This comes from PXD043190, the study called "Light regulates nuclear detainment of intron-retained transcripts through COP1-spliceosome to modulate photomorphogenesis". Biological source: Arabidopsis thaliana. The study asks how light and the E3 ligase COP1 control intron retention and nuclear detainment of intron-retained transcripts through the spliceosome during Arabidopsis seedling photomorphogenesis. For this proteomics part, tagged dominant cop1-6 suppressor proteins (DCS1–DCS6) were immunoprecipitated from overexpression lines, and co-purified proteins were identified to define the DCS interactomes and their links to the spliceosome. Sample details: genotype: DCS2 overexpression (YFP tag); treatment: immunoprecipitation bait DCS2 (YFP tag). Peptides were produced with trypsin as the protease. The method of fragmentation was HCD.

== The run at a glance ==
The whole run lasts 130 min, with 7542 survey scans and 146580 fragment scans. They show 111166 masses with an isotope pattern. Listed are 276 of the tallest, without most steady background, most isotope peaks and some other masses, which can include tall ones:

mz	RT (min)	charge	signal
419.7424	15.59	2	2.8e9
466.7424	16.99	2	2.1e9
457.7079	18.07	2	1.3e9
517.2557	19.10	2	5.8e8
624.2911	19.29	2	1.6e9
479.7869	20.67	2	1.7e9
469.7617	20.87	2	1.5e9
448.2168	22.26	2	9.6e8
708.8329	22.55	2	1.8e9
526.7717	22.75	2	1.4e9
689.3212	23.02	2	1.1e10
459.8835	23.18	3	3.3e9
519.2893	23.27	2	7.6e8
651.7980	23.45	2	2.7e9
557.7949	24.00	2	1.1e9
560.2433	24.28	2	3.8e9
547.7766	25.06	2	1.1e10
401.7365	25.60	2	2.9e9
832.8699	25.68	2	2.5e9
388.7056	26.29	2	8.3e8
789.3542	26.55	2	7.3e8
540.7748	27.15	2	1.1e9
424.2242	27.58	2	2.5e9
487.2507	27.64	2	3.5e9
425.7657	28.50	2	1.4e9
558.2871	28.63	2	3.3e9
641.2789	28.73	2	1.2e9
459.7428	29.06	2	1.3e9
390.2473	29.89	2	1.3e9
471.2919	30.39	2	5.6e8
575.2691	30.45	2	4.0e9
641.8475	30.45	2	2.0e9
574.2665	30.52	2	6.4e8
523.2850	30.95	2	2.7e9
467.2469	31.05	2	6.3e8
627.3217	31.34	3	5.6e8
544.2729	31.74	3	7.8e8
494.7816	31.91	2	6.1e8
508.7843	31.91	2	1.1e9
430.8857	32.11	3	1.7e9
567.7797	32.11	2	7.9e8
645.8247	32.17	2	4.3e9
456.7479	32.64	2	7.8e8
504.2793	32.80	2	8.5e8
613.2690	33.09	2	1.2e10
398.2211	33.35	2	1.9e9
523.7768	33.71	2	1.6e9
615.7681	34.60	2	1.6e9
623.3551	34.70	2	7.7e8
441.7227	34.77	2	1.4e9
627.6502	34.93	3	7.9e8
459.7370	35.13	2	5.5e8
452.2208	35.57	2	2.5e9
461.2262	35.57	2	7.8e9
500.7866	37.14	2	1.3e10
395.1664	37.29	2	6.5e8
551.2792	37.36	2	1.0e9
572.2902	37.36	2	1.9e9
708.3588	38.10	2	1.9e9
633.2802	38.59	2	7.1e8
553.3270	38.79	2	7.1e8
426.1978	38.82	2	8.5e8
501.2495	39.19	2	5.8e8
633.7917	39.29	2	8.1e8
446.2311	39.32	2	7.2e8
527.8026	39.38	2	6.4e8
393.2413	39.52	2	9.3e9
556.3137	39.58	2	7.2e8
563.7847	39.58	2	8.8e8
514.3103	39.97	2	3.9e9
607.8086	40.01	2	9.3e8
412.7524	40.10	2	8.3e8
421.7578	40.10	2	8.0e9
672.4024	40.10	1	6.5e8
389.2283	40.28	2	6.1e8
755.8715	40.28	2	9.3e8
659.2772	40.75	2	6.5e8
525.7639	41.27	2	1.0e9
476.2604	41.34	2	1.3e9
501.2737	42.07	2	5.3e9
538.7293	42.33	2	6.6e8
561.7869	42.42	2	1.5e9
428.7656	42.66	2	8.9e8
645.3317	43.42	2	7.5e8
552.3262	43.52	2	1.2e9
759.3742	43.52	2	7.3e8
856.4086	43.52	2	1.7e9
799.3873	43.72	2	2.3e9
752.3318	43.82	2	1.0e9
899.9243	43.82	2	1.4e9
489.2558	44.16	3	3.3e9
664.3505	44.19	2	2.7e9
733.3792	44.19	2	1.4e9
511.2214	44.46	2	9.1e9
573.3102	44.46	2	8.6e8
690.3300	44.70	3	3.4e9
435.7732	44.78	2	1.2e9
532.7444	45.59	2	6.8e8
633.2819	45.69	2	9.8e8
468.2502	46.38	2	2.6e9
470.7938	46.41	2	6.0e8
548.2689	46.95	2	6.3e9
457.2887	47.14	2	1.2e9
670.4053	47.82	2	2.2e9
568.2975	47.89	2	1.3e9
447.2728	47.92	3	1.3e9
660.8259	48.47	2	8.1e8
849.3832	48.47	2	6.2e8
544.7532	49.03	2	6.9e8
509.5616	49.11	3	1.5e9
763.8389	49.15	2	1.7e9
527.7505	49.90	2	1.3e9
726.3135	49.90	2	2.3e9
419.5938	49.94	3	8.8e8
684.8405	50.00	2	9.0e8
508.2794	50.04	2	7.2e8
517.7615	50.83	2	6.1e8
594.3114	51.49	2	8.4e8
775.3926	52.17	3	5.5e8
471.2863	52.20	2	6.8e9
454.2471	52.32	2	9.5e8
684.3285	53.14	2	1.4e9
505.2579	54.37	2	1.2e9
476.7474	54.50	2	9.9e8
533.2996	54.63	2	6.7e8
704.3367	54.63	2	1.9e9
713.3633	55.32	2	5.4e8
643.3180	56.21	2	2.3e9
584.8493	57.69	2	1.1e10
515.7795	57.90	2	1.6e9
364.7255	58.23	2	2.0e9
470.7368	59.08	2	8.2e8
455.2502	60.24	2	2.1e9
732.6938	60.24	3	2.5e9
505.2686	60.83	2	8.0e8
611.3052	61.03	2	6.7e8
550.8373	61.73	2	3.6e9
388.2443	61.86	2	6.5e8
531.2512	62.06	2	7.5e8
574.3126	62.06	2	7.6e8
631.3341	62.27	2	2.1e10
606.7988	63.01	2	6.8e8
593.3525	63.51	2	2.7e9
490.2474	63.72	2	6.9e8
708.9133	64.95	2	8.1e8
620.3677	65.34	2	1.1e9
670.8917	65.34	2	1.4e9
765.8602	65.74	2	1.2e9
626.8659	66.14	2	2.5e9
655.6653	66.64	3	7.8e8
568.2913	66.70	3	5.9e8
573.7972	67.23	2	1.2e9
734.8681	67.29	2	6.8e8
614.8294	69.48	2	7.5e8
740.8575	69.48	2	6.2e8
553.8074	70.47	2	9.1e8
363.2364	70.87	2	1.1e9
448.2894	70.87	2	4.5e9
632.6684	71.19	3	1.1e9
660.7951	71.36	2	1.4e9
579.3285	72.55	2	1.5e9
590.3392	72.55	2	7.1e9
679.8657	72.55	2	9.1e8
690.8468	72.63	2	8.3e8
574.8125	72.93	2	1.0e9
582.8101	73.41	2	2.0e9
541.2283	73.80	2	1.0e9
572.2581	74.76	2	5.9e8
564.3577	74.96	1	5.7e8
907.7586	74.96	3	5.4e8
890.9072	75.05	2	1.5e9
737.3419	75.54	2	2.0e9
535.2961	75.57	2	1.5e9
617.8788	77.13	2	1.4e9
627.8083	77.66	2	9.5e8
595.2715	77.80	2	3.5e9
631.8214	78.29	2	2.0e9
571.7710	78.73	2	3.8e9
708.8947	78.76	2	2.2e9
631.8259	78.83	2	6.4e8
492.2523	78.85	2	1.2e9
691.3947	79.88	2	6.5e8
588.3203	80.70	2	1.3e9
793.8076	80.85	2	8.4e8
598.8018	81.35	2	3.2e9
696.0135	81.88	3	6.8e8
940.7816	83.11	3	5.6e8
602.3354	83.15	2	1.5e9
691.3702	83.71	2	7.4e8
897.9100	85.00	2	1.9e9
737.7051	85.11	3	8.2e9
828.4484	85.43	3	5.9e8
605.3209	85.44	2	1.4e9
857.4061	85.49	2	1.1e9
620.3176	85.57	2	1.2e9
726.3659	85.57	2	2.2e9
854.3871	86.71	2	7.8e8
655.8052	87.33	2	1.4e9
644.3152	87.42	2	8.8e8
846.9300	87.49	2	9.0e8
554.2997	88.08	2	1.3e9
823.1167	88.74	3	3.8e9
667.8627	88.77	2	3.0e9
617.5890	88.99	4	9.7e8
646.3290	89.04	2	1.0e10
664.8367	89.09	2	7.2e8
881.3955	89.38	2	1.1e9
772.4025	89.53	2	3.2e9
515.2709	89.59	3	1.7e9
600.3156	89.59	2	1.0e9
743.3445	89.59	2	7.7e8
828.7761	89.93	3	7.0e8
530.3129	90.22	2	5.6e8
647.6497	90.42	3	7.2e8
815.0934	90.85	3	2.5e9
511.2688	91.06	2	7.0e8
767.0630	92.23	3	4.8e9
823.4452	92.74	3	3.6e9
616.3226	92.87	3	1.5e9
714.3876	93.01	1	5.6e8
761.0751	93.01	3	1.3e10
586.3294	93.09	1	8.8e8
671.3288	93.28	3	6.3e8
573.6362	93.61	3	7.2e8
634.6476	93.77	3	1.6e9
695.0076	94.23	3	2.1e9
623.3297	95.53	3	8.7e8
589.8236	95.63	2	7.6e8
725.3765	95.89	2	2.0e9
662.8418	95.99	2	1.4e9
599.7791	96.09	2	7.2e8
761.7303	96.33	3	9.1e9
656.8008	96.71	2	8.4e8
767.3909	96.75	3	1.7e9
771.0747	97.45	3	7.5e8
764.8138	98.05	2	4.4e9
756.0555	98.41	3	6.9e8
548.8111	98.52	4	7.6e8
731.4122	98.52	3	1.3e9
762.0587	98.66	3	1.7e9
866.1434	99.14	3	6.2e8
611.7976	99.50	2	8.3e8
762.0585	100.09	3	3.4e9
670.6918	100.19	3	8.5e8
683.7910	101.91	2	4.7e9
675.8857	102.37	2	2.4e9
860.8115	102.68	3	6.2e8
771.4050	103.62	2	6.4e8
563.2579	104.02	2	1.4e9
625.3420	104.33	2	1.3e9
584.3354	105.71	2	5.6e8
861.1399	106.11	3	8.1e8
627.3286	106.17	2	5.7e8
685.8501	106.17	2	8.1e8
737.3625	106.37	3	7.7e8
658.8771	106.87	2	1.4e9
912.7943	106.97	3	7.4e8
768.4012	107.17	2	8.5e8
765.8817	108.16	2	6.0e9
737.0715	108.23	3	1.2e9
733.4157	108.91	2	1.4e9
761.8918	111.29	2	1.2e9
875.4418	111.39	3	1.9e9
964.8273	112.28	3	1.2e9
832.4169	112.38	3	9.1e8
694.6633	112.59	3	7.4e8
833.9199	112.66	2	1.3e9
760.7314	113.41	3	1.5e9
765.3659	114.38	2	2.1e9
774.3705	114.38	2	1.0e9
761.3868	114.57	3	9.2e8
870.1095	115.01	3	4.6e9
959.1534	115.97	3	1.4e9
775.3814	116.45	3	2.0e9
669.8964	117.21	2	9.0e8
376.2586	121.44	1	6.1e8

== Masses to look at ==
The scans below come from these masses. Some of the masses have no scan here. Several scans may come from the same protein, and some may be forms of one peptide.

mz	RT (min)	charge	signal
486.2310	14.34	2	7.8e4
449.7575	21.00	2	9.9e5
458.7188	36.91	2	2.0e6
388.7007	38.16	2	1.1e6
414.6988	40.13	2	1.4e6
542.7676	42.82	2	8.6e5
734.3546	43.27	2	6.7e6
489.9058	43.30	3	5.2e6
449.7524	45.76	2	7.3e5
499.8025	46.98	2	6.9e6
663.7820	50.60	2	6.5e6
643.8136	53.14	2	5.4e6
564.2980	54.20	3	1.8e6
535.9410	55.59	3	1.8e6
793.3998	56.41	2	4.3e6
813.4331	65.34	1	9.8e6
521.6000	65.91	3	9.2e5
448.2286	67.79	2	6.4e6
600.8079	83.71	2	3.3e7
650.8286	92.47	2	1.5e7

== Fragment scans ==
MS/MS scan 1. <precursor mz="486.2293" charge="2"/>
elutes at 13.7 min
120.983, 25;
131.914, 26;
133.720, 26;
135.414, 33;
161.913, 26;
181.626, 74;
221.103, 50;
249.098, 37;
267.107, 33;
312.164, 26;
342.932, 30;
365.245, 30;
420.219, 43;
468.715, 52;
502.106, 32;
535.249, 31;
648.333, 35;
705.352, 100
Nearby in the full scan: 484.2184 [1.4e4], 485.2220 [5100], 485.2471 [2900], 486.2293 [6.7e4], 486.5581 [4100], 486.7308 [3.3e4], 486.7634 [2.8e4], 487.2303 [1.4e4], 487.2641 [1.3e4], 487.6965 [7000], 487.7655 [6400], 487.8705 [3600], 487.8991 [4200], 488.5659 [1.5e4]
Ranked matches:
1. EHGIDSTGR 0.99
Matched peaks:
249.10 → b2-H2O
267.11 → b2
420.22 → y4
535.25 → y5
648.33 → y6
705.35 → y7

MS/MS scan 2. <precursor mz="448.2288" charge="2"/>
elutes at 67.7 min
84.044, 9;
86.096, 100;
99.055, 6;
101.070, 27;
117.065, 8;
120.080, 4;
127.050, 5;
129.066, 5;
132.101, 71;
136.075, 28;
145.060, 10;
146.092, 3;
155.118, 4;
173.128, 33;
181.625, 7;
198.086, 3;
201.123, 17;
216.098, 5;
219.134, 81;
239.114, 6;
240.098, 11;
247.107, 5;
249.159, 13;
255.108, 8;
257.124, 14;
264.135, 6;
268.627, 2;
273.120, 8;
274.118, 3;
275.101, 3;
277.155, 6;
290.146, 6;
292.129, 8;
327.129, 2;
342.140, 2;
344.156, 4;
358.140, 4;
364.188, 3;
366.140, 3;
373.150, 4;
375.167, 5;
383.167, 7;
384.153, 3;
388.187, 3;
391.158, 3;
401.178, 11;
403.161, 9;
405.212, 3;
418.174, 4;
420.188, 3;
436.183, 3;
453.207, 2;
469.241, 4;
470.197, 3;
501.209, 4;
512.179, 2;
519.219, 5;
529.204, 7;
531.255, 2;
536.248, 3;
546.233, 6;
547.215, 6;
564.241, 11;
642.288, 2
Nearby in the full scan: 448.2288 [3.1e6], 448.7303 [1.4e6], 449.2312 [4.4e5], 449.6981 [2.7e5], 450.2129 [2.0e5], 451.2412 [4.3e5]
Ranked matches:
1. GSQQYISL 0.99
Matched peaks:
84.04 → Imm-Q-NH3
86.10 → Imm-L/I
101.07 → Imm-Q
117.07 → a2
127.05 → b2-H2O
132.10 → y1
136.08 → Imm-Y
145.06 → b2
198.09 → internal SQ-H2O
201.12 → y2-H2O
216.10 → internal SQ
219.13 → y2
249.16 → internal YI-CO
255.11 → b3-H2O
257.12 → internal QQ
264.14 → internal QY-CO
273.12 → b3
277.16 → internal YI
292.13 → internal QY
344.16 → internal SQQ
364.19 → internal YIS
383.17 → b4-H2O
384.15 → b4-NH3
401.18 → b4
405.21 → internal QYI
420.19 → internal QQY
536.25 → a5
546.23 → b5-H2O
547.22 → b5-NH3
564.24 → b5

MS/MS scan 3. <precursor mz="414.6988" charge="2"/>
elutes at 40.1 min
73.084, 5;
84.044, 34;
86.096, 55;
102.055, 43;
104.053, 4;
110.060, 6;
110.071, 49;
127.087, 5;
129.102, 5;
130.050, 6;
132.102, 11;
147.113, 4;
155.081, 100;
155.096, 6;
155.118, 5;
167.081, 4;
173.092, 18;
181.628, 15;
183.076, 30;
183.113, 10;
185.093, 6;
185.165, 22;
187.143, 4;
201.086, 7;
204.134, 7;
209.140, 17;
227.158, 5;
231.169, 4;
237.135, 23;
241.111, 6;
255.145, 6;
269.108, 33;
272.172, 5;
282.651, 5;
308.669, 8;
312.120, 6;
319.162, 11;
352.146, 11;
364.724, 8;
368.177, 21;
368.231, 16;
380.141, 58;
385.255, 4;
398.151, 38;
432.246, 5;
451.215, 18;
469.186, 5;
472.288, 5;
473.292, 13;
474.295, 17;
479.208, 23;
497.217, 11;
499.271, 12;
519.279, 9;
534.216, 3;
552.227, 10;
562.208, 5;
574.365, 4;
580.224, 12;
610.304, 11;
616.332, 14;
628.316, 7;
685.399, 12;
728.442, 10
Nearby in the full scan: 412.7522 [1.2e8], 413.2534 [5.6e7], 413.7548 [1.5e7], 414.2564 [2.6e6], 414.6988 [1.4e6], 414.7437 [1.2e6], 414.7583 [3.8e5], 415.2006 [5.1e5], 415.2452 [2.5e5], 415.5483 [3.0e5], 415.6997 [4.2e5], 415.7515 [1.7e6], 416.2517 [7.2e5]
Ranked matches:
1. EAEMHVL 0.98
Matched peaks:
84.04 → Imm-E-H2O
86.10 → Imm-L/I
102.06 → a1
104.05 → Imm-M
110.07 → Imm-H
132.10 → y1
173.09 → a2
183.08 → b2-H2O
201.09 → b2
231.17 → y2
312.12 → b3-H2O
368.18 → internal MHV
368.23 → y3
380.14 → internal EMH-H2O
398.15 → internal EMH
469.19 → internal AEMH
497.22 → internal EMHV
499.27 → y4
580.22 → b5-H2O
610.30 → y5-H2O
628.32 → y5

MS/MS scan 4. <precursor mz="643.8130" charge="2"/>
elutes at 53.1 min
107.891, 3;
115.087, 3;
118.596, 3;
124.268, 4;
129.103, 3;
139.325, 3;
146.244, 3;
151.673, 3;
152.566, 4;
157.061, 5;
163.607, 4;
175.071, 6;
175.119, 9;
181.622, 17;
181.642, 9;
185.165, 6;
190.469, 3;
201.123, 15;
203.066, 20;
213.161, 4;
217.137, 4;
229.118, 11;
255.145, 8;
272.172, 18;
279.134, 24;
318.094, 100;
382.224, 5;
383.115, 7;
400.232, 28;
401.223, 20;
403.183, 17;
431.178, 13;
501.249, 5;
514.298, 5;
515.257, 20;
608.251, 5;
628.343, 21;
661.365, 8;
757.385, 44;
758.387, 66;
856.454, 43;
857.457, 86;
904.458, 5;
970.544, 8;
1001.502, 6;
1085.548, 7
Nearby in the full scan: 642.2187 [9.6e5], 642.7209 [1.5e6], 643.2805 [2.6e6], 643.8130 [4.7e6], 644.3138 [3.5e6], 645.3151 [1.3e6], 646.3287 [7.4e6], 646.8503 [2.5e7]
Ranked matches:
1. SDDIVEIDQPR 0.99
Matched peaks:
175.07 → a2
175.12 → y1
185.17 → internal IV-CO
201.12 → internal DI-CO
203.07 → b2
213.16 → internal IV
229.12 → internal DI
255.15 → y2-NH3
272.17 → y2
318.09 → b3
400.23 → y3
403.18 → a4
431.18 → b4
515.26 → y4
628.34 → y5
757.39 → y6
856.45 → y7

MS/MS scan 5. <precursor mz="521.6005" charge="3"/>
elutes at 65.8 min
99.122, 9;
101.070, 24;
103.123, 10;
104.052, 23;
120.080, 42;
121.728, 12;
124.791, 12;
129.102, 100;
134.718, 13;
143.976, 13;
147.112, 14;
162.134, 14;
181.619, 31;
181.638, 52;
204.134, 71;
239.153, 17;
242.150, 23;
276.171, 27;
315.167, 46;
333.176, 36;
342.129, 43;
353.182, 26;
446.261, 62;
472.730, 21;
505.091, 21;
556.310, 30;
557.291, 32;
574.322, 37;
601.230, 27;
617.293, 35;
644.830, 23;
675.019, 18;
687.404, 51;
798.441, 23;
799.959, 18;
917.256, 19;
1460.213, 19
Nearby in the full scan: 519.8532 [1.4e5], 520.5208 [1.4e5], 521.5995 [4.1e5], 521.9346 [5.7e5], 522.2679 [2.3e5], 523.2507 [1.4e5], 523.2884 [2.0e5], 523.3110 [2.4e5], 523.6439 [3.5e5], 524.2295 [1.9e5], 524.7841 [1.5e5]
Ranked matches:
1. FKPEDMQLQIEGK 0.99
Matched peaks:
101.07 → Imm-Q
104.05 → Imm-M
120.08 → Imm-F
129.10 → y1-H2O
147.11 → y1
204.13 → y2
242.15 → internal QL
276.17 → b2
315.17 → y3-H2O
333.18 → y3
342.13 → internal PED
446.26 → y4
556.31 → y5-H2O
557.29 → y5-NH3
574.32 → y5
601.23 → internal PEDMQ
617.29 → b5
687.40 → y6
798.44 → y7-NH3

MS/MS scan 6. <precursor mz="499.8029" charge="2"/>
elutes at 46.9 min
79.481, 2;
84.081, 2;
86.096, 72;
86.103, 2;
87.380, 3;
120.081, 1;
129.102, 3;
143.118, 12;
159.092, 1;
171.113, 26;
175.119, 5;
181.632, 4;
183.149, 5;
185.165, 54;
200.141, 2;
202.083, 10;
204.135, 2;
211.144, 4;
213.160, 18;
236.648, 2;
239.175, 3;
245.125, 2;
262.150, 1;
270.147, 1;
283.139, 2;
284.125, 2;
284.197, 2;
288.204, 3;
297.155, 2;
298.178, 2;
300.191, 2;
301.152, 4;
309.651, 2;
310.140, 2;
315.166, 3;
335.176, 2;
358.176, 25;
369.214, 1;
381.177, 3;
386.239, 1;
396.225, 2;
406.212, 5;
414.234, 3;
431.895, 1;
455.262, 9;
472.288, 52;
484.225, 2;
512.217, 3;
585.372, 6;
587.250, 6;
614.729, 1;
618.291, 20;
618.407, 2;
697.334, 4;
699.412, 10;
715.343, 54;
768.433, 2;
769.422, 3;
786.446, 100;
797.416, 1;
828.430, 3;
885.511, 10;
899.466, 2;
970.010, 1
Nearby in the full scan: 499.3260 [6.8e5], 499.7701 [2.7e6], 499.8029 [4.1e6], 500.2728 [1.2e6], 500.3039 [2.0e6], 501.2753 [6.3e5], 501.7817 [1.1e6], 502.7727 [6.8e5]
Ranked matches:
1. IVSNIPISR 0.99
Matched peaks:
86.10 → Imm-L/I
175.12 → y1
183.15 → internal IP-CO
185.17 → a2
202.08 → internal SN
211.14 → internal IP
213.16 → b2
236.65 → y4(2+)
245.13 → y2-NH3
262.15 → y2
283.14 → internal VSN-H2O
297.16 → internal SNI-H2O
298.18 → internal PIS
300.19 → b3
301.15 → internal VSN
315.17 → internal SNI
386.24 → a4
396.23 → b4-H2O
414.23 → b4
455.26 → y4-NH3
472.29 → y4
585.37 → y5
699.41 → y6
768.43 → y7-H2O
769.42 → y7-NH3
786.45 → y7
885.51 → y8

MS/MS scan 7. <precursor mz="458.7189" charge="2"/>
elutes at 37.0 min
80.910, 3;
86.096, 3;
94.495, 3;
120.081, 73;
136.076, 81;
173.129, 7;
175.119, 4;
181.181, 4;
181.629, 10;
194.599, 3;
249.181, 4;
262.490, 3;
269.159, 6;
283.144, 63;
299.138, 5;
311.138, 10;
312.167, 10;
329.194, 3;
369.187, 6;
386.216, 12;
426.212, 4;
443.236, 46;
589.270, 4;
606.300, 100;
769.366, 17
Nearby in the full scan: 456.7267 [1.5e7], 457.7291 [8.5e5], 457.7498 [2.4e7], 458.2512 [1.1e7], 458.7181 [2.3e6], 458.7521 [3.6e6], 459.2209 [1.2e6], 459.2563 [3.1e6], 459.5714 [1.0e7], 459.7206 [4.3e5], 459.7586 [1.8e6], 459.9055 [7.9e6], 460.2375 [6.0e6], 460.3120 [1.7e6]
Ranked matches:
1. FYYGGPGR 0.99
Matched peaks:
120.08 → Imm-F
136.08 → Imm-Y
175.12 → y1
283.14 → a2
311.14 → b2
312.17 → y3-NH3
329.19 → y3
369.19 → y4-NH3
386.22 → y4
426.21 → y5-NH3
443.24 → y5
589.27 → y6-NH3
606.30 → y6
769.37 → y7

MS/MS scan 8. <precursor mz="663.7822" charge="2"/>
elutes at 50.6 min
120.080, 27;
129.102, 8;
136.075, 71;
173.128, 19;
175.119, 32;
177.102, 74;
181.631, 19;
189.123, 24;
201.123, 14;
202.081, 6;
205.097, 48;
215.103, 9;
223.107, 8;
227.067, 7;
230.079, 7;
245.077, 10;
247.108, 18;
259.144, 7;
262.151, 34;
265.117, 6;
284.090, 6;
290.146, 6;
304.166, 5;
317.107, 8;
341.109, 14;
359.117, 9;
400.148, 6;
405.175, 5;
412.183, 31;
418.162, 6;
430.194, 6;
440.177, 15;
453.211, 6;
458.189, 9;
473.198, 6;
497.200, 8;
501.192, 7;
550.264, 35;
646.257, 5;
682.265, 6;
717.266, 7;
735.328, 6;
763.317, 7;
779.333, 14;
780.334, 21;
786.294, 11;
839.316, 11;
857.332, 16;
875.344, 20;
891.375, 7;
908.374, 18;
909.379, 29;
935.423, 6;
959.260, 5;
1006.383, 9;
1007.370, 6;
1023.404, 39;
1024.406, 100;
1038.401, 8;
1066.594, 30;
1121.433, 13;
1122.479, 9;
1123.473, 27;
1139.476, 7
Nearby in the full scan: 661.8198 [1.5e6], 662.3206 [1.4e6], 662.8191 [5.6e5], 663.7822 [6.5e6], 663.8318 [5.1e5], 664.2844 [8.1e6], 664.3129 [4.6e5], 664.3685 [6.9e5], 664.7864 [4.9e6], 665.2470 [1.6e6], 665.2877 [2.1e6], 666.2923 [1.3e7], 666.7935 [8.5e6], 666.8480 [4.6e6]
Ranked matches:
1. GFVDEDNPYDR 0.99
Matched peaks:
120.08 → Imm-F
136.08 → Imm-Y
175.12 → y1
177.10 → a2
205.10 → b2
290.15 → y2
304.17 → b3
453.21 → y3
550.26 → y4
779.33 → y6
857.33 → b8-NH3
908.37 → y7
1006.38 → y8-NH3
1023.40 → y8
1122.48 → y9

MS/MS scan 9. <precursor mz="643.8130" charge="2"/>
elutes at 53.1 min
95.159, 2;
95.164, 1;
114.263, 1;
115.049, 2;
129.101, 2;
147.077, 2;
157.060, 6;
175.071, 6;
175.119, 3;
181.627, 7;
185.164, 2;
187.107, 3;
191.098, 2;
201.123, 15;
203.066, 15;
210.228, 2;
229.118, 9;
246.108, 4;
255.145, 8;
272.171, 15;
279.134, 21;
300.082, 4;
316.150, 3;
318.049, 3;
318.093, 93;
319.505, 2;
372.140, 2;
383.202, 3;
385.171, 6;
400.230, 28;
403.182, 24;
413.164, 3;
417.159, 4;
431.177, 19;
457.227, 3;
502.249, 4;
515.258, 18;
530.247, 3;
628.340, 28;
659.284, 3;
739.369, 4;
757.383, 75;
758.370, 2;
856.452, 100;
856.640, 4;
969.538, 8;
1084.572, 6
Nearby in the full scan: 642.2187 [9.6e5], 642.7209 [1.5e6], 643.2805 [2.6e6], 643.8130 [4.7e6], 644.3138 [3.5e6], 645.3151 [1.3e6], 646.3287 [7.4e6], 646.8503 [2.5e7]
Same precursor as scan 4 and at about the same time. Shared peaks include that scan's b4, y1, y2, y3, y4, y5, y6 and y7.
Ranked matches:
1. SDDIVEIDQPR 0.99
Matched peaks:
175.07 → a2
175.12 → y1
201.12 → internal DI-CO
203.07 → b2
229.12 → internal DI
255.15 → y2-NH3
272.17 → y2
300.08 → b3-H2O
318.09 → b3
383.20 → y3-NH3
400.23 → y3
403.18 → a4
413.16 → b4-H2O
431.18 → b4
457.23 → internal DIVE
502.25 → a5
515.26 → y4
530.25 → b5
628.34 → y5
659.28 → b6
739.37 → y6-H2O
757.38 → y6
856.45 → y7
969.54 → y8
1084.57 → y9

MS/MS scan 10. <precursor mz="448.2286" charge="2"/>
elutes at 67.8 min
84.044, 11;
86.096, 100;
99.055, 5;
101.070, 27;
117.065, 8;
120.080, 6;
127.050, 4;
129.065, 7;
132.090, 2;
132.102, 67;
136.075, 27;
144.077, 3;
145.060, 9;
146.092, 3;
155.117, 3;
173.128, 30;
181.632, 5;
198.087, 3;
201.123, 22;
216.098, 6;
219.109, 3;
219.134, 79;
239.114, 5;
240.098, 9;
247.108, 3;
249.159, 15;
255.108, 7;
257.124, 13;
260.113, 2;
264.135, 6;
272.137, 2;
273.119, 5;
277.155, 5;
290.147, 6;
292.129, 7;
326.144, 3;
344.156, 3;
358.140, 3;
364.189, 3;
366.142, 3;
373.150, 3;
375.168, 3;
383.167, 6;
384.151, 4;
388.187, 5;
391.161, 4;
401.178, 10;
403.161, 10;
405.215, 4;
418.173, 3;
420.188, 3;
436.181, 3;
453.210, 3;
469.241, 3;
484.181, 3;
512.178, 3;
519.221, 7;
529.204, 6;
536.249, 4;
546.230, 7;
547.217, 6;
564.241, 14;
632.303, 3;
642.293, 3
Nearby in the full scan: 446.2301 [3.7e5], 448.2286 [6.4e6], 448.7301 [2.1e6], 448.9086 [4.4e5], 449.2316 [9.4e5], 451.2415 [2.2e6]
Same precursor as scan 2 and at about the same time. The peaks in common include scan 2's b2, b3, b4, b5, y1 and y2.
Ranked matches:
1. GSQQYISL 0.99
Matched peaks:
84.04 → Imm-Q-NH3
86.10 → Imm-L/I
101.07 → Imm-Q
117.07 → a2
127.05 → b2-H2O
132.10 → y1
136.08 → Imm-Y
145.06 → b2
198.09 → internal SQ-H2O
201.12 → y2-H2O
216.10 → internal SQ
219.13 → y2
249.16 → internal YI-CO
255.11 → b3-H2O
257.12 → internal QQ
264.14 → internal QY-CO
273.12 → b3
277.16 → internal YI
292.13 → internal QY
326.14 → internal SQQ-H2O
344.16 → internal SQQ
364.19 → internal YIS
383.17 → b4-H2O
384.15 → b4-NH3
401.18 → b4
405.22 → internal QYI
420.19 → internal QQY
536.25 → a5
546.23 → b5-H2O
547.22 → b5-NH3
564.24 → b5

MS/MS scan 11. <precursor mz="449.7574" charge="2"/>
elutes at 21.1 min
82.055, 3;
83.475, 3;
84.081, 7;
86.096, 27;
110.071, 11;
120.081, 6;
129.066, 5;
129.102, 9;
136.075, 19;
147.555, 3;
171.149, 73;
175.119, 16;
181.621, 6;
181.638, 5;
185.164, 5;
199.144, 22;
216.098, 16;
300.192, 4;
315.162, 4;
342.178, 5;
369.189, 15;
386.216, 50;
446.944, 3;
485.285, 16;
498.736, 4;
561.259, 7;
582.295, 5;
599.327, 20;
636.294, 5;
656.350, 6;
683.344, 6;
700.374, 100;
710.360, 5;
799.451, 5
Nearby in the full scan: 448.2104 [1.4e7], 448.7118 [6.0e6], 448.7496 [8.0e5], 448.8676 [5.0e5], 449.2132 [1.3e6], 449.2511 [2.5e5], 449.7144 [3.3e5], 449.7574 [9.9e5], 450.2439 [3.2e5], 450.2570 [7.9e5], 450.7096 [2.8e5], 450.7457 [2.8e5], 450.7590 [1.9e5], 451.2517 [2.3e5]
Ranked matches:
1. VVTNVPNR 0.99
Matched peaks:
171.15 → a2
175.12 → y1
199.14 → b2
216.10 → internal TN
300.19 → b3
342.18 → y6-NH3(2+)
369.19 → y3-NH3
386.22 → y3
485.29 → y4
582.30 → y5-NH3
599.33 → y5
683.34 → y6-NH3
700.37 → y6

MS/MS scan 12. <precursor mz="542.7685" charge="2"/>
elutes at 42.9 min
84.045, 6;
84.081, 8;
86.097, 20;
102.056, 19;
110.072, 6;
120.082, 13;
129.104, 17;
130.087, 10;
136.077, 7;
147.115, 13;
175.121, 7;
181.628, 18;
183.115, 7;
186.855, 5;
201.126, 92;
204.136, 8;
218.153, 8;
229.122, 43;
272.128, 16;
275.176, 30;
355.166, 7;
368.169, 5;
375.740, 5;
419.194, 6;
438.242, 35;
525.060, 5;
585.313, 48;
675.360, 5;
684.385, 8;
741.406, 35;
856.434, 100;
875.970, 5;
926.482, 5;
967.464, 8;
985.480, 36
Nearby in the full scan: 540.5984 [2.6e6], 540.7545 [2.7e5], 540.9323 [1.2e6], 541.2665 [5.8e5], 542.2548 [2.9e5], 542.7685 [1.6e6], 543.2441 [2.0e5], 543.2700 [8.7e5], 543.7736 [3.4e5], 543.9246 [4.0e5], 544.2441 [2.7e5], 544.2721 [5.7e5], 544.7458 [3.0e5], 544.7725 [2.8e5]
Ranked matches:
1. VEDGVFYGAK 0.99
Matched peaks:
84.05 → Imm-E-H2O
84.08 → Imm-K-NH3
102.06 → Imm-E
120.08 → Imm-F
129.10 → y1-H2O
130.09 → y1-NH3
136.08 → Imm-Y
147.12 → y1
201.13 → a2
218.15 → y2
229.12 → b2
272.13 → internal DGV
275.18 → y3
368.17 → internal FYG
438.24 → y4
585.31 → y5
684.39 → y6
741.41 → y7
856.43 → y8
967.46 → y9-H2O
985.48 → y9

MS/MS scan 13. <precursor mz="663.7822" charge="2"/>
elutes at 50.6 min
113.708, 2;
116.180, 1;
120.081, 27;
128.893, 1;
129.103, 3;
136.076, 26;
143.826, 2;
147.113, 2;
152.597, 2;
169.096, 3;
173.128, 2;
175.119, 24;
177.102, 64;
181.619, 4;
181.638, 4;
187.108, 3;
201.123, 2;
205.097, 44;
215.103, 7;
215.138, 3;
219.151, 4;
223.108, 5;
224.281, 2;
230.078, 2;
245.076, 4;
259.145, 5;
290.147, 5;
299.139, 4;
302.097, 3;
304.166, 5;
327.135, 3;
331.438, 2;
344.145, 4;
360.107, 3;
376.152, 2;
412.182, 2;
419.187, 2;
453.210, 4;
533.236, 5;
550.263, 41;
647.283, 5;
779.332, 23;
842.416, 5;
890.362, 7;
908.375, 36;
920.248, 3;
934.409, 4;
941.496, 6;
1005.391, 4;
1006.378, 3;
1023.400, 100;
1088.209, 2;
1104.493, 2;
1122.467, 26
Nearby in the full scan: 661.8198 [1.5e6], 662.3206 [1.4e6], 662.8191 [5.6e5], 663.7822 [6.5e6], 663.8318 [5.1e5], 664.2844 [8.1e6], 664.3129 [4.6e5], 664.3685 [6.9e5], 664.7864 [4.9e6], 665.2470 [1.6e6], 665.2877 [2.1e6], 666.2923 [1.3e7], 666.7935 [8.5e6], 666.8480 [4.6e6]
The same precursor as scan 8 and at about the same time. The peaks in common include scan 8's y1, y2, y3, y4, y6, y7, y8 and y9.
Ranked matches:
1. GFVDEDNPYDR 0.99
Matched peaks:
120.08 → Imm-F
136.08 → Imm-Y
175.12 → y1
177.10 → a2
187.11 → internal VD-CO
205.10 → b2
215.10 → internal VD
230.08 → internal DN
245.08 → internal DE
290.15 → y2
304.17 → b3
344.15 → internal VDE
360.11 → internal DED
376.15 → internal PYD
453.21 → y3
533.24 → y4-NH3
550.26 → y4
647.28 → y5-NH3
779.33 → y6
890.36 → y7-H2O
908.38 → y7
1005.39 → y8-H2O
1006.38 → y8-NH3
1023.40 → y8
1122.47 → y9

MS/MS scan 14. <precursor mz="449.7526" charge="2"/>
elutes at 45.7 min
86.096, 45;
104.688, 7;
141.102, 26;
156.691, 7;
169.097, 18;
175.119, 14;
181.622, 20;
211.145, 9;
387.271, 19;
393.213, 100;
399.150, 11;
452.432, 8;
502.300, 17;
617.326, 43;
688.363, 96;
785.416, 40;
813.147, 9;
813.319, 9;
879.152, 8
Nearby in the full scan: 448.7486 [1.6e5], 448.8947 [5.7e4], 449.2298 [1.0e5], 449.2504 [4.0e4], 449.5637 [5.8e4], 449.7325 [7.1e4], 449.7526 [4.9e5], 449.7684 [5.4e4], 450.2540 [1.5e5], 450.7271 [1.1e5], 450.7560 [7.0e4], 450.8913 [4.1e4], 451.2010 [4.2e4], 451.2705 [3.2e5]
Ranked matches:
1. LPADDVLR 0.99
Matched peaks:
86.10 → Imm-L/I
141.10 → internal PA-CO
169.10 → internal PA
175.12 → y1
211.15 → b2
387.27 → y3
393.21 → y7(2+)
399.15 → internal PADD
502.30 → y4
617.33 → y5
688.36 → y6
785.42 → y7

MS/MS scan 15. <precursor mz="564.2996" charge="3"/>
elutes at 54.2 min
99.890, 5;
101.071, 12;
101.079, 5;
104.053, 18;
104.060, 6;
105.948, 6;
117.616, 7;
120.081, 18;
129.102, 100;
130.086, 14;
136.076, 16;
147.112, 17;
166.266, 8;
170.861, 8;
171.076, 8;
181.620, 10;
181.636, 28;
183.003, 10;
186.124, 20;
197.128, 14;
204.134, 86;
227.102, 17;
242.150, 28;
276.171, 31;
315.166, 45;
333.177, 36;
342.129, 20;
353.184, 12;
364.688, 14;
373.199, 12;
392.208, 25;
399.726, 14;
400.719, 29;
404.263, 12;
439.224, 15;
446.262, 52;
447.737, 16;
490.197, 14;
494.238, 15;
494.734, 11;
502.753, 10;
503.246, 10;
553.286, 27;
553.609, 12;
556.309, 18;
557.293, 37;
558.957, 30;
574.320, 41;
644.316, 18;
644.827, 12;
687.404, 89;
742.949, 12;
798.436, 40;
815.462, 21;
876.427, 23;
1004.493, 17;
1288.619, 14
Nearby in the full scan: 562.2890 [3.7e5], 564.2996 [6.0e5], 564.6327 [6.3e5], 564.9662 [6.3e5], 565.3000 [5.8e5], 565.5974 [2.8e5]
Compared with scan 5, the neutral mass is about 128.10 Da heavier. The peaks in common include scan 5's y1, y2, y3, y4, y5 and y6. Shifted by that mass: that scan's b2 to 404.26 (b3 here).
Ranked matches:
1. KFKPEDMQLQIEGK 0.99
Matched peaks:
101.07 → Imm-Q
104.05 → Imm-M
120.08 → Imm-F
129.10 → y1-H2O
130.09 → y1-NH3
147.11 → y1
186.12 → y2-H2O
204.13 → y2
227.10 → internal PE
242.15 → internal QL
276.17 → b2
315.17 → y3-H2O
333.18 → y3
342.13 → internal PED
364.69 → b6-NH3(2+)
373.20 → b6(2+)
399.73 → y7-NH3(2+)
404.26 → b3
446.26 → y4
494.24 → b8-NH3(2+)
502.75 → b8(2+)
556.31 → y5-H2O
557.29 → y5-NH3
574.32 → y5
644.32 → y11(2+)
687.40 → y6
798.44 → y7-NH3
815.46 → y7
876.43 → b7
1004.49 → b8

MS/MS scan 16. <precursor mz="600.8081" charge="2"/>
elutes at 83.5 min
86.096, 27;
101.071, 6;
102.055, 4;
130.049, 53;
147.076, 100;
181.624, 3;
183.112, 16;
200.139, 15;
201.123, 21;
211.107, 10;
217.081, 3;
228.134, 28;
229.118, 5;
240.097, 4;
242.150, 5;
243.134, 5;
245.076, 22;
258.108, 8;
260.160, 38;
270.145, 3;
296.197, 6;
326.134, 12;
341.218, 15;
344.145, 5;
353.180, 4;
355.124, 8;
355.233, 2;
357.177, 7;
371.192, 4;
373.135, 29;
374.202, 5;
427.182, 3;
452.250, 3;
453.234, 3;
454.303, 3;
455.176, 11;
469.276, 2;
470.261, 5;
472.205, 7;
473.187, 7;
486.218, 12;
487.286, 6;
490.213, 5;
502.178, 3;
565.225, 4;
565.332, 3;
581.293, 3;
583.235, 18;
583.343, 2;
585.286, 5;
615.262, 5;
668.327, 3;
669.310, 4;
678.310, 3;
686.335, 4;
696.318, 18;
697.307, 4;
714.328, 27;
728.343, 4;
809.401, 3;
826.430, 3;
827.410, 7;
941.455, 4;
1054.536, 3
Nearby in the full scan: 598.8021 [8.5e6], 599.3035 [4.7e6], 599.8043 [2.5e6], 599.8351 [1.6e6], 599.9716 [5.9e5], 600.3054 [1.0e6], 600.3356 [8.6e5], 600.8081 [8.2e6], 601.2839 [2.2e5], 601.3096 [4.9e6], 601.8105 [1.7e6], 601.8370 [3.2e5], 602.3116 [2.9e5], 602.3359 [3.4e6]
Ranked matches:
1. EVDEQILNIQ 0.99
Matched peaks:
86.10 → Imm-L/I
101.07 → Imm-Q
102.06 → a1
130.05 → y1-NH3
147.08 → y1
200.14 → internal LN-CO
201.12 → a2
211.11 → b2-H2O
217.08 → internal DE-CO
228.13 → internal LN
229.12 → b2
240.10 → internal EQ-H2O
242.15 → y2-H2O
243.13 → y2-NH3
245.08 → internal DE
258.11 → internal EQ
260.16 → y2
326.13 → b3-H2O
341.22 → internal ILN
344.15 → b3
353.18 → internal EQI-H2O
355.12 → internal DEQ-H2O
355.23 → internal QIL
357.18 → y3-NH3
371.19 → internal EQI
373.14 → internal DEQ
374.20 → y3
454.30 → internal ILNI
455.18 → b4-H2O
469.28 → y4-H2O
470.26 → y4-NH3
472.21 → internal VDEQ
473.19 → b4
486.22 → internal DEQI
487.29 → y4
583.24 → b5-H2O
583.34 → y5-NH3
686.34 → a6
696.32 → b6-H2O
697.31 → b6-NH3
714.33 → b6
809.40 → b7-H2O
827.41 → b7
941.46 → b8
1054.54 → b9

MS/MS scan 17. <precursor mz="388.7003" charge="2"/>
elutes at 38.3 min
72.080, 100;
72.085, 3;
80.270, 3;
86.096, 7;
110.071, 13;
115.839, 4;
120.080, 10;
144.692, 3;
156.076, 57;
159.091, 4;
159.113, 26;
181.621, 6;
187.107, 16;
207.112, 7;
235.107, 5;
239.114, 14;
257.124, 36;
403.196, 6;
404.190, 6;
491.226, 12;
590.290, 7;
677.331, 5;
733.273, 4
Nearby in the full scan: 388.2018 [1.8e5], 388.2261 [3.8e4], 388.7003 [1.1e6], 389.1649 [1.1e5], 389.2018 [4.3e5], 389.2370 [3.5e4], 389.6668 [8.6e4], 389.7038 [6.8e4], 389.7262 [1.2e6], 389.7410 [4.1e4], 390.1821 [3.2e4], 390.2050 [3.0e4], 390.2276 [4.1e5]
Ranked matches:
1. VSAYVTH 0.95
Matched peaks:
72.08 → Imm-V
110.07 → Imm-H
156.08 → y1
159.11 → a2
187.11 → b2
207.11 → internal AY-CO
235.11 → internal AY
239.11 → y2-H2O
257.12 → y2
403.20 → b4-H2O
590.29 → y5
677.33 → y6

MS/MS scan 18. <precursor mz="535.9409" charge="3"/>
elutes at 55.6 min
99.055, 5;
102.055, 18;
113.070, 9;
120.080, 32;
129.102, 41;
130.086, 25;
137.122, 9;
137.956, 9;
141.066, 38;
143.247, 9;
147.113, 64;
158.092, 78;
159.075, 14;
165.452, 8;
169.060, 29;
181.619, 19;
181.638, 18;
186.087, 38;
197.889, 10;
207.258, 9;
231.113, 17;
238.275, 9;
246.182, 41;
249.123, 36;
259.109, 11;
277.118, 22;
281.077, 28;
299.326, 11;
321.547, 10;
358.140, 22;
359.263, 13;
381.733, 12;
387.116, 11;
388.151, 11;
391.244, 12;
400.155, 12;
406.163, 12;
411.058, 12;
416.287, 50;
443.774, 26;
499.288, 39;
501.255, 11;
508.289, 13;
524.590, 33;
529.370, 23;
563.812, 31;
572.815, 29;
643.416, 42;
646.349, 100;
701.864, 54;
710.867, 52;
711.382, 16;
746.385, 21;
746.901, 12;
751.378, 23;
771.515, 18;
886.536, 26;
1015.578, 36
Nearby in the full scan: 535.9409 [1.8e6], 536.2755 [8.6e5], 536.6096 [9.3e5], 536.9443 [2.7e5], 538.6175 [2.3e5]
Ranked matches:
1. NAEFEEDKNLGLVK 0.99
Matched peaks:
102.06 → Imm-E
120.08 → Imm-F
129.10 → y1-H2O
130.09 → y1-NH3
147.11 → y1
158.09 → a2
169.06 → b2-NH3
186.09 → b2
246.18 → y2
249.12 → internal EF-CO
259.11 → internal EF-H2O
277.12 → internal EF
359.26 → y3
388.15 → internal EFE-H2O
406.16 → internal EFE
416.29 → y4
443.77 → y8(2+)
499.29 → y9-H2O(2+)
508.29 → y9(2+)
529.37 → y5
563.81 → y10-H2O(2+)
572.82 → y10(2+)
643.42 → y6
646.35 → y11(2+)
701.86 → y12-H2O(2+)
710.87 → y12(2+)
746.39 → y13(2+)
771.52 → y7
886.54 → y8
1015.58 → y9

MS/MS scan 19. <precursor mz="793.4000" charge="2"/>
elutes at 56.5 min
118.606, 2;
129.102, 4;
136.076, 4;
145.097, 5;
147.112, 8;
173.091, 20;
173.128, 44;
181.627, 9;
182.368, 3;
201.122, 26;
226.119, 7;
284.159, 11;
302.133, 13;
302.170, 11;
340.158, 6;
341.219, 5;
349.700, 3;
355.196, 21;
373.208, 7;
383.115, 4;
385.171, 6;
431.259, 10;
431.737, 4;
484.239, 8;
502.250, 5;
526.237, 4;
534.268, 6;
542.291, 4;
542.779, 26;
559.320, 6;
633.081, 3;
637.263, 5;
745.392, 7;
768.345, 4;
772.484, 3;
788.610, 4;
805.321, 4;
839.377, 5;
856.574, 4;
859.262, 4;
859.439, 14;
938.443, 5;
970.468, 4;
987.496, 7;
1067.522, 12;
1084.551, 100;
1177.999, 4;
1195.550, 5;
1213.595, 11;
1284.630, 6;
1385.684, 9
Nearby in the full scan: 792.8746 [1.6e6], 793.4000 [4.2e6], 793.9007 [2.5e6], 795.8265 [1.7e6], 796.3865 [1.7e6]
Ranked matches:
1. TVTAEPQNWQNAVK 0.99
Matched peaks:
129.10 → y1-H2O
145.10 → internal TA-CO
147.11 → y1
173.09 → internal TA
173.13 → a2
201.12 → b2
226.12 → internal PQ
284.16 → b3-H2O
302.13 → internal TAE
302.17 → b3
340.16 → internal PQN
355.20 → b4-H2O
373.21 → b4
431.26 → y4
484.24 → b5-H2O
502.25 → b5
526.24 → internal PQNW
534.27 → y9-NH3(2+)
542.29 → y5-NH3
542.78 → y9(2+)
559.32 → y5
745.39 → y6
768.35 → internal PQNWQN
859.44 → y7
970.47 → y8-NH3
987.50 → y8
1067.52 → y9-NH3
1084.55 → y9
1213.60 → y10
1284.63 → y11
1385.68 → y12

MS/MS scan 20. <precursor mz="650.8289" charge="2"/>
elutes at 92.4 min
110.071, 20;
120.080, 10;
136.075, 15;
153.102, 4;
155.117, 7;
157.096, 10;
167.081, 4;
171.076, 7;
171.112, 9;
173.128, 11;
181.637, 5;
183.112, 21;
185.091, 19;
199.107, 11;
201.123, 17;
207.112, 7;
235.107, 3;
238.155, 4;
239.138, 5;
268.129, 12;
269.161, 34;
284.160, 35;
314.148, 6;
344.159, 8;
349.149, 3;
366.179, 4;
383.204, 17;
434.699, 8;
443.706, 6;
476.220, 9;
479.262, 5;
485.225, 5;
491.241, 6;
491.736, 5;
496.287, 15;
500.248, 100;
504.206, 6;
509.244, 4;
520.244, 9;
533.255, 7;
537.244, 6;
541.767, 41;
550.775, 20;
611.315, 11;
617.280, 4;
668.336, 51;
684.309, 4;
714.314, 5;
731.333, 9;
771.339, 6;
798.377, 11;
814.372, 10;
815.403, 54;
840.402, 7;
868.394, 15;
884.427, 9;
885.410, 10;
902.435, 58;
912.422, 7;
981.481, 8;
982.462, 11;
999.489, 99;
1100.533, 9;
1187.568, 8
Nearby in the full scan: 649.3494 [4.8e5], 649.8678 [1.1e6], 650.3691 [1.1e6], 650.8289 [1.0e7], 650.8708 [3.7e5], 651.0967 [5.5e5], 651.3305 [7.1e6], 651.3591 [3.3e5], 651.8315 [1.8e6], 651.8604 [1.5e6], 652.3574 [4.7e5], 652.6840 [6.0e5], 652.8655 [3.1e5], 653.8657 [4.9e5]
Ranked matches:
1. LSTPSFGDLNHL 0.99
Matched peaks:
110.07 → Imm-H
120.08 → Imm-F
157.10 → internal PS-CO
167.08 → internal PS-H2O
171.11 → internal TP-CO
173.13 → a2
183.11 → b2-H2O
185.09 → internal PS
199.11 → internal TP
201.12 → b2
207.11 → internal SF-CO
235.11 → internal SF
269.16 → y2
284.16 → b3-H2O
366.18 → y3-NH3
383.20 → y3
479.26 → y4-NH3
491.24 → y9-H2O(2+)
491.74 → y9-NH3(2+)
496.29 → y4
500.25 → y9(2+)
504.21 → internal PSFGD
541.77 → y10-H2O(2+)
550.78 → y10(2+)
611.32 → y5
668.34 → y6
798.38 → y7-NH3
815.40 → y7
884.43 → y8-H2O
885.41 → y8-NH3
902.44 → y8
981.48 → y9-H2O
982.46 → y9-NH3
999.49 → y9
1100.53 → y10
1187.57 → y11

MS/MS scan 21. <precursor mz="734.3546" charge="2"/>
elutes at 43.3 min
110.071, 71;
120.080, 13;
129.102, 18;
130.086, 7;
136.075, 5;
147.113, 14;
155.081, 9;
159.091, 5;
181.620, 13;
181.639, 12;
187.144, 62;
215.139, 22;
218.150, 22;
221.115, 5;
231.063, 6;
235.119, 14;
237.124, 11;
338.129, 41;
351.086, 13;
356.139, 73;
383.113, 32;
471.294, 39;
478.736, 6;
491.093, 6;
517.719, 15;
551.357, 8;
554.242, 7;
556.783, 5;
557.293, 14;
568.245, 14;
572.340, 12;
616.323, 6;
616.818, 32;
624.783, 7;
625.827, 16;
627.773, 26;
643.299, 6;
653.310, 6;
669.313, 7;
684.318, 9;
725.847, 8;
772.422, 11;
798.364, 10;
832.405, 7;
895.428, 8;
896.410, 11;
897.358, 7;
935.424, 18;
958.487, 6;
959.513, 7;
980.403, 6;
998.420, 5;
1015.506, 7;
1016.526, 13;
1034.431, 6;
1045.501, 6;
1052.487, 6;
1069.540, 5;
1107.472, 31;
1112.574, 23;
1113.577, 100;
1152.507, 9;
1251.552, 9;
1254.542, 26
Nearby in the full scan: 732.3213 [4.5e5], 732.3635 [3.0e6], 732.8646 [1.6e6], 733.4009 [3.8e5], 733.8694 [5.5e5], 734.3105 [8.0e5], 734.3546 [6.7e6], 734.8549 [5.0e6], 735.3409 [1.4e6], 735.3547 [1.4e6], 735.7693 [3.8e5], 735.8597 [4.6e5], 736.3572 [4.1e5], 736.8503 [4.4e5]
Ranked matches:
1. SMHPGWAETPGVAK 0.99
Matched peaks:
110.07 → Imm-H
129.10 → y1-H2O
130.09 → y1-NH3
147.11 → y1
159.09 → Imm-W
218.15 → y2
338.13 → b3-H2O
356.14 → b3
471.29 → y5
556.78 → y11(2+)
572.34 → y6
616.32 → y12-H2O(2+)
616.82 → y12-NH3(2+)
725.85 → precursor-NH3(2+)
772.42 → y8
958.49 → y9
1015.51 → y10
1112.57 → y11

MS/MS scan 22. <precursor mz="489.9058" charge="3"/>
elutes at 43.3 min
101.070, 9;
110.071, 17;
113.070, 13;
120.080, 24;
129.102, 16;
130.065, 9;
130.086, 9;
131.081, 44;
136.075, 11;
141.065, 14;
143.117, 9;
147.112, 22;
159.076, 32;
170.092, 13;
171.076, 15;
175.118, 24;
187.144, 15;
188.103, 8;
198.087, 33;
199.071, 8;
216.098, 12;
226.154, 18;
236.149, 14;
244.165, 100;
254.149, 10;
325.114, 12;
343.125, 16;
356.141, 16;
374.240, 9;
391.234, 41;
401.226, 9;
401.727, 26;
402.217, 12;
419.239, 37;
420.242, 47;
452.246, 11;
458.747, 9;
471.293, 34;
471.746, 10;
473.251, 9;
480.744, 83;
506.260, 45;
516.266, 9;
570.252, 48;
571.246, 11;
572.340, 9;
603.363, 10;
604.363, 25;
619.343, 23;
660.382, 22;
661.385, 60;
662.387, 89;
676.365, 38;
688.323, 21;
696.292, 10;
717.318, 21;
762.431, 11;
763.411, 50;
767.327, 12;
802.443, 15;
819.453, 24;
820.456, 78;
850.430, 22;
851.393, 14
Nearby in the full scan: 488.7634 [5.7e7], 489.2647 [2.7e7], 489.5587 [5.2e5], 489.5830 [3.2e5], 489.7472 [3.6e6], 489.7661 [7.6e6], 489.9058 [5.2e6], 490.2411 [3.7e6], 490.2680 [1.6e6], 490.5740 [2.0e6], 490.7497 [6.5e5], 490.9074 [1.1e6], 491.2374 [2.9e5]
Same neutral mass as scan 21, at another charge and at about the same time. Recurring here: scan 21's b3, y1, y5 and y6.
Ranked matches:
1. SMHPGWAETPGVAK 0.90
Matched peaks:
110.07 → Imm-H
129.10 → y1-H2O
130.09 → y1-NH3
147.11 → y1
236.15 → y5(2+)
356.14 → b3
374.24 → y4
471.29 → y5
572.34 → y6
696.29 → b6
767.33 → b7

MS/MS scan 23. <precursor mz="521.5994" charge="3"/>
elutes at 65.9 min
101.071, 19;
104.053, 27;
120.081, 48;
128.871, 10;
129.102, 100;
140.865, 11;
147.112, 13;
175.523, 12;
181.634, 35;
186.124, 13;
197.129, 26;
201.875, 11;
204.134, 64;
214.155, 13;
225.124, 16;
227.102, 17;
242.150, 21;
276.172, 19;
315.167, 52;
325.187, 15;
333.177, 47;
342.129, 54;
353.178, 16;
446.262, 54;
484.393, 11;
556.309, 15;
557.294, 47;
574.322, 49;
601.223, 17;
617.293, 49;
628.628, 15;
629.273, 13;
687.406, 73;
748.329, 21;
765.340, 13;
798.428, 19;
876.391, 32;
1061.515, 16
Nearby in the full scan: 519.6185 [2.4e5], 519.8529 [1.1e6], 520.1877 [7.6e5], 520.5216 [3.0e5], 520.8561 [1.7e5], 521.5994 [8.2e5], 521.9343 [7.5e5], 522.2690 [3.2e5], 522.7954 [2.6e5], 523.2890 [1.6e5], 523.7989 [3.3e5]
The same precursor as scan 5 and at about the same time. The peaks in common include that scan's b2, b5, y1, y2, y3, y4, y5 and y6.
Ranked matches:
1. FKPEDMQLQIEGK 0.99
Matched peaks:
101.07 → Imm-Q
104.05 → Imm-M
120.08 → Imm-F
129.10 → y1-H2O
147.11 → y1
186.12 → y2-H2O
204.13 → y2
214.16 → internal QL-CO
227.10 → internal PE
242.15 → internal QL
276.17 → b2
315.17 → y3-H2O
333.18 → y3
342.13 → internal PED
446.26 → y4
556.31 → y5-H2O
557.29 → y5-NH3
574.32 → y5
617.29 → b5
687.41 → y6
748.33 → b6
798.43 → y7-NH3
876.39 → b7
1061.52 → y9

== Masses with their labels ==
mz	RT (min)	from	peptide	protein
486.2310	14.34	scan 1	EHGIDSTGR	TUBB5 (or a close relative)
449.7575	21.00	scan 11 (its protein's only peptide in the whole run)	VVTNVPNR	At2g41900 (rests on one peptide)
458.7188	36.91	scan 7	FYYGGPGR	AT2G44210 protein (B9DGK6)
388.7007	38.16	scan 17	VSAYVTH	PRS4
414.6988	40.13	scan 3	EAEMHVL	COP9 signalosome complex subunit 3 (A0A7G2FEI6)
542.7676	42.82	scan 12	VEDGVFYGAK	AT2G44210 protein (B9DGK6)
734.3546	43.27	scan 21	SMHPGWAETPGVAK	NAD(P)-binding Rossmann-fold superfamily protein (Q9SZ91)
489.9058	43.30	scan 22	SMHPGWAETPGVAK	NAD(P)-binding Rossmann-fold superfamily protein (Q9SZ91)
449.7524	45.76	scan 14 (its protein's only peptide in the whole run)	LPADDVLR	Uncharacterized protein (A0A654F7D2) (rests on one peptide)
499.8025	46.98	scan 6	IVSNIPISR	PRS4
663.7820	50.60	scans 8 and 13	GFVDEDNPYDR	COP9 signalosome complex subunit 3 (A0A7G2FEI6)
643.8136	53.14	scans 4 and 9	SDDIVEIDQPR	COP9 signalosome complex subunit 3 (A0A7G2FEI6)
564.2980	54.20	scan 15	KFKPEDMQLQIEGK	NAD(P)-binding Rossmann-fold superfamily protein (Q9SZ91)
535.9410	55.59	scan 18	NAEFEEDKNLGLVK	COP9 signalosome complex subunit 3 (A0A7G2FEI6)
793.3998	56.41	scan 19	TVTAEPQNWQNAVK	SPP
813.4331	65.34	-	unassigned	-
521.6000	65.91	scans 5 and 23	FKPEDMQLQIEGK	NAD(P)-binding Rossmann-fold superfamily protein (Q9SZ91)
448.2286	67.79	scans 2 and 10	GSQQYISL	TUBB5 (or a close relative)
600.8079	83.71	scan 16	EVDEQILNIQ	TUBB5
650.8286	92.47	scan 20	LSTPSFGDLNHL	TUBB5 (or a close relative)

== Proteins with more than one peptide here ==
- Scans 1, 2, 10, 16 and 20: 4 peptides of Tubulin beta-5 chain (TUBB5, P29513). These scans cover residues 27-35, 218-229, 278-285 and 326-335 of its 449 residues. 3 of the peptides could also come from a close relative.
- Scans 3, 4, 8, 9, 13 and 18: 4 peptides of COP9 signalosome complex subunit 3 (AT9943_LOCUS19111, A0A7G2FEI6). These scans cover residues 168-178, 283-296, 333-339 and 749-759 of its 921 residues.
- Scans 5, 15, 21, 22 and 23: 3 peptides of NAD(P)-binding Rossmann-fold superfamily protein (At4g09750, Q9SZ91). These scans cover residues 31-44 and 232-245 of its 322 residues.
- Scans 6 and 17: 2 peptides of Ribose-phosphate pyrophosphokinase 4 (PRS4, Q680A5). These scans cover residues 140-148 and 272-278 of its 337 residues.
- Scans 7 and 12: 2 peptides of AT2G44210 protein (At2g44210, B9DGK6). These scans cover residues 203-212 and 433-440 of its 445 residues.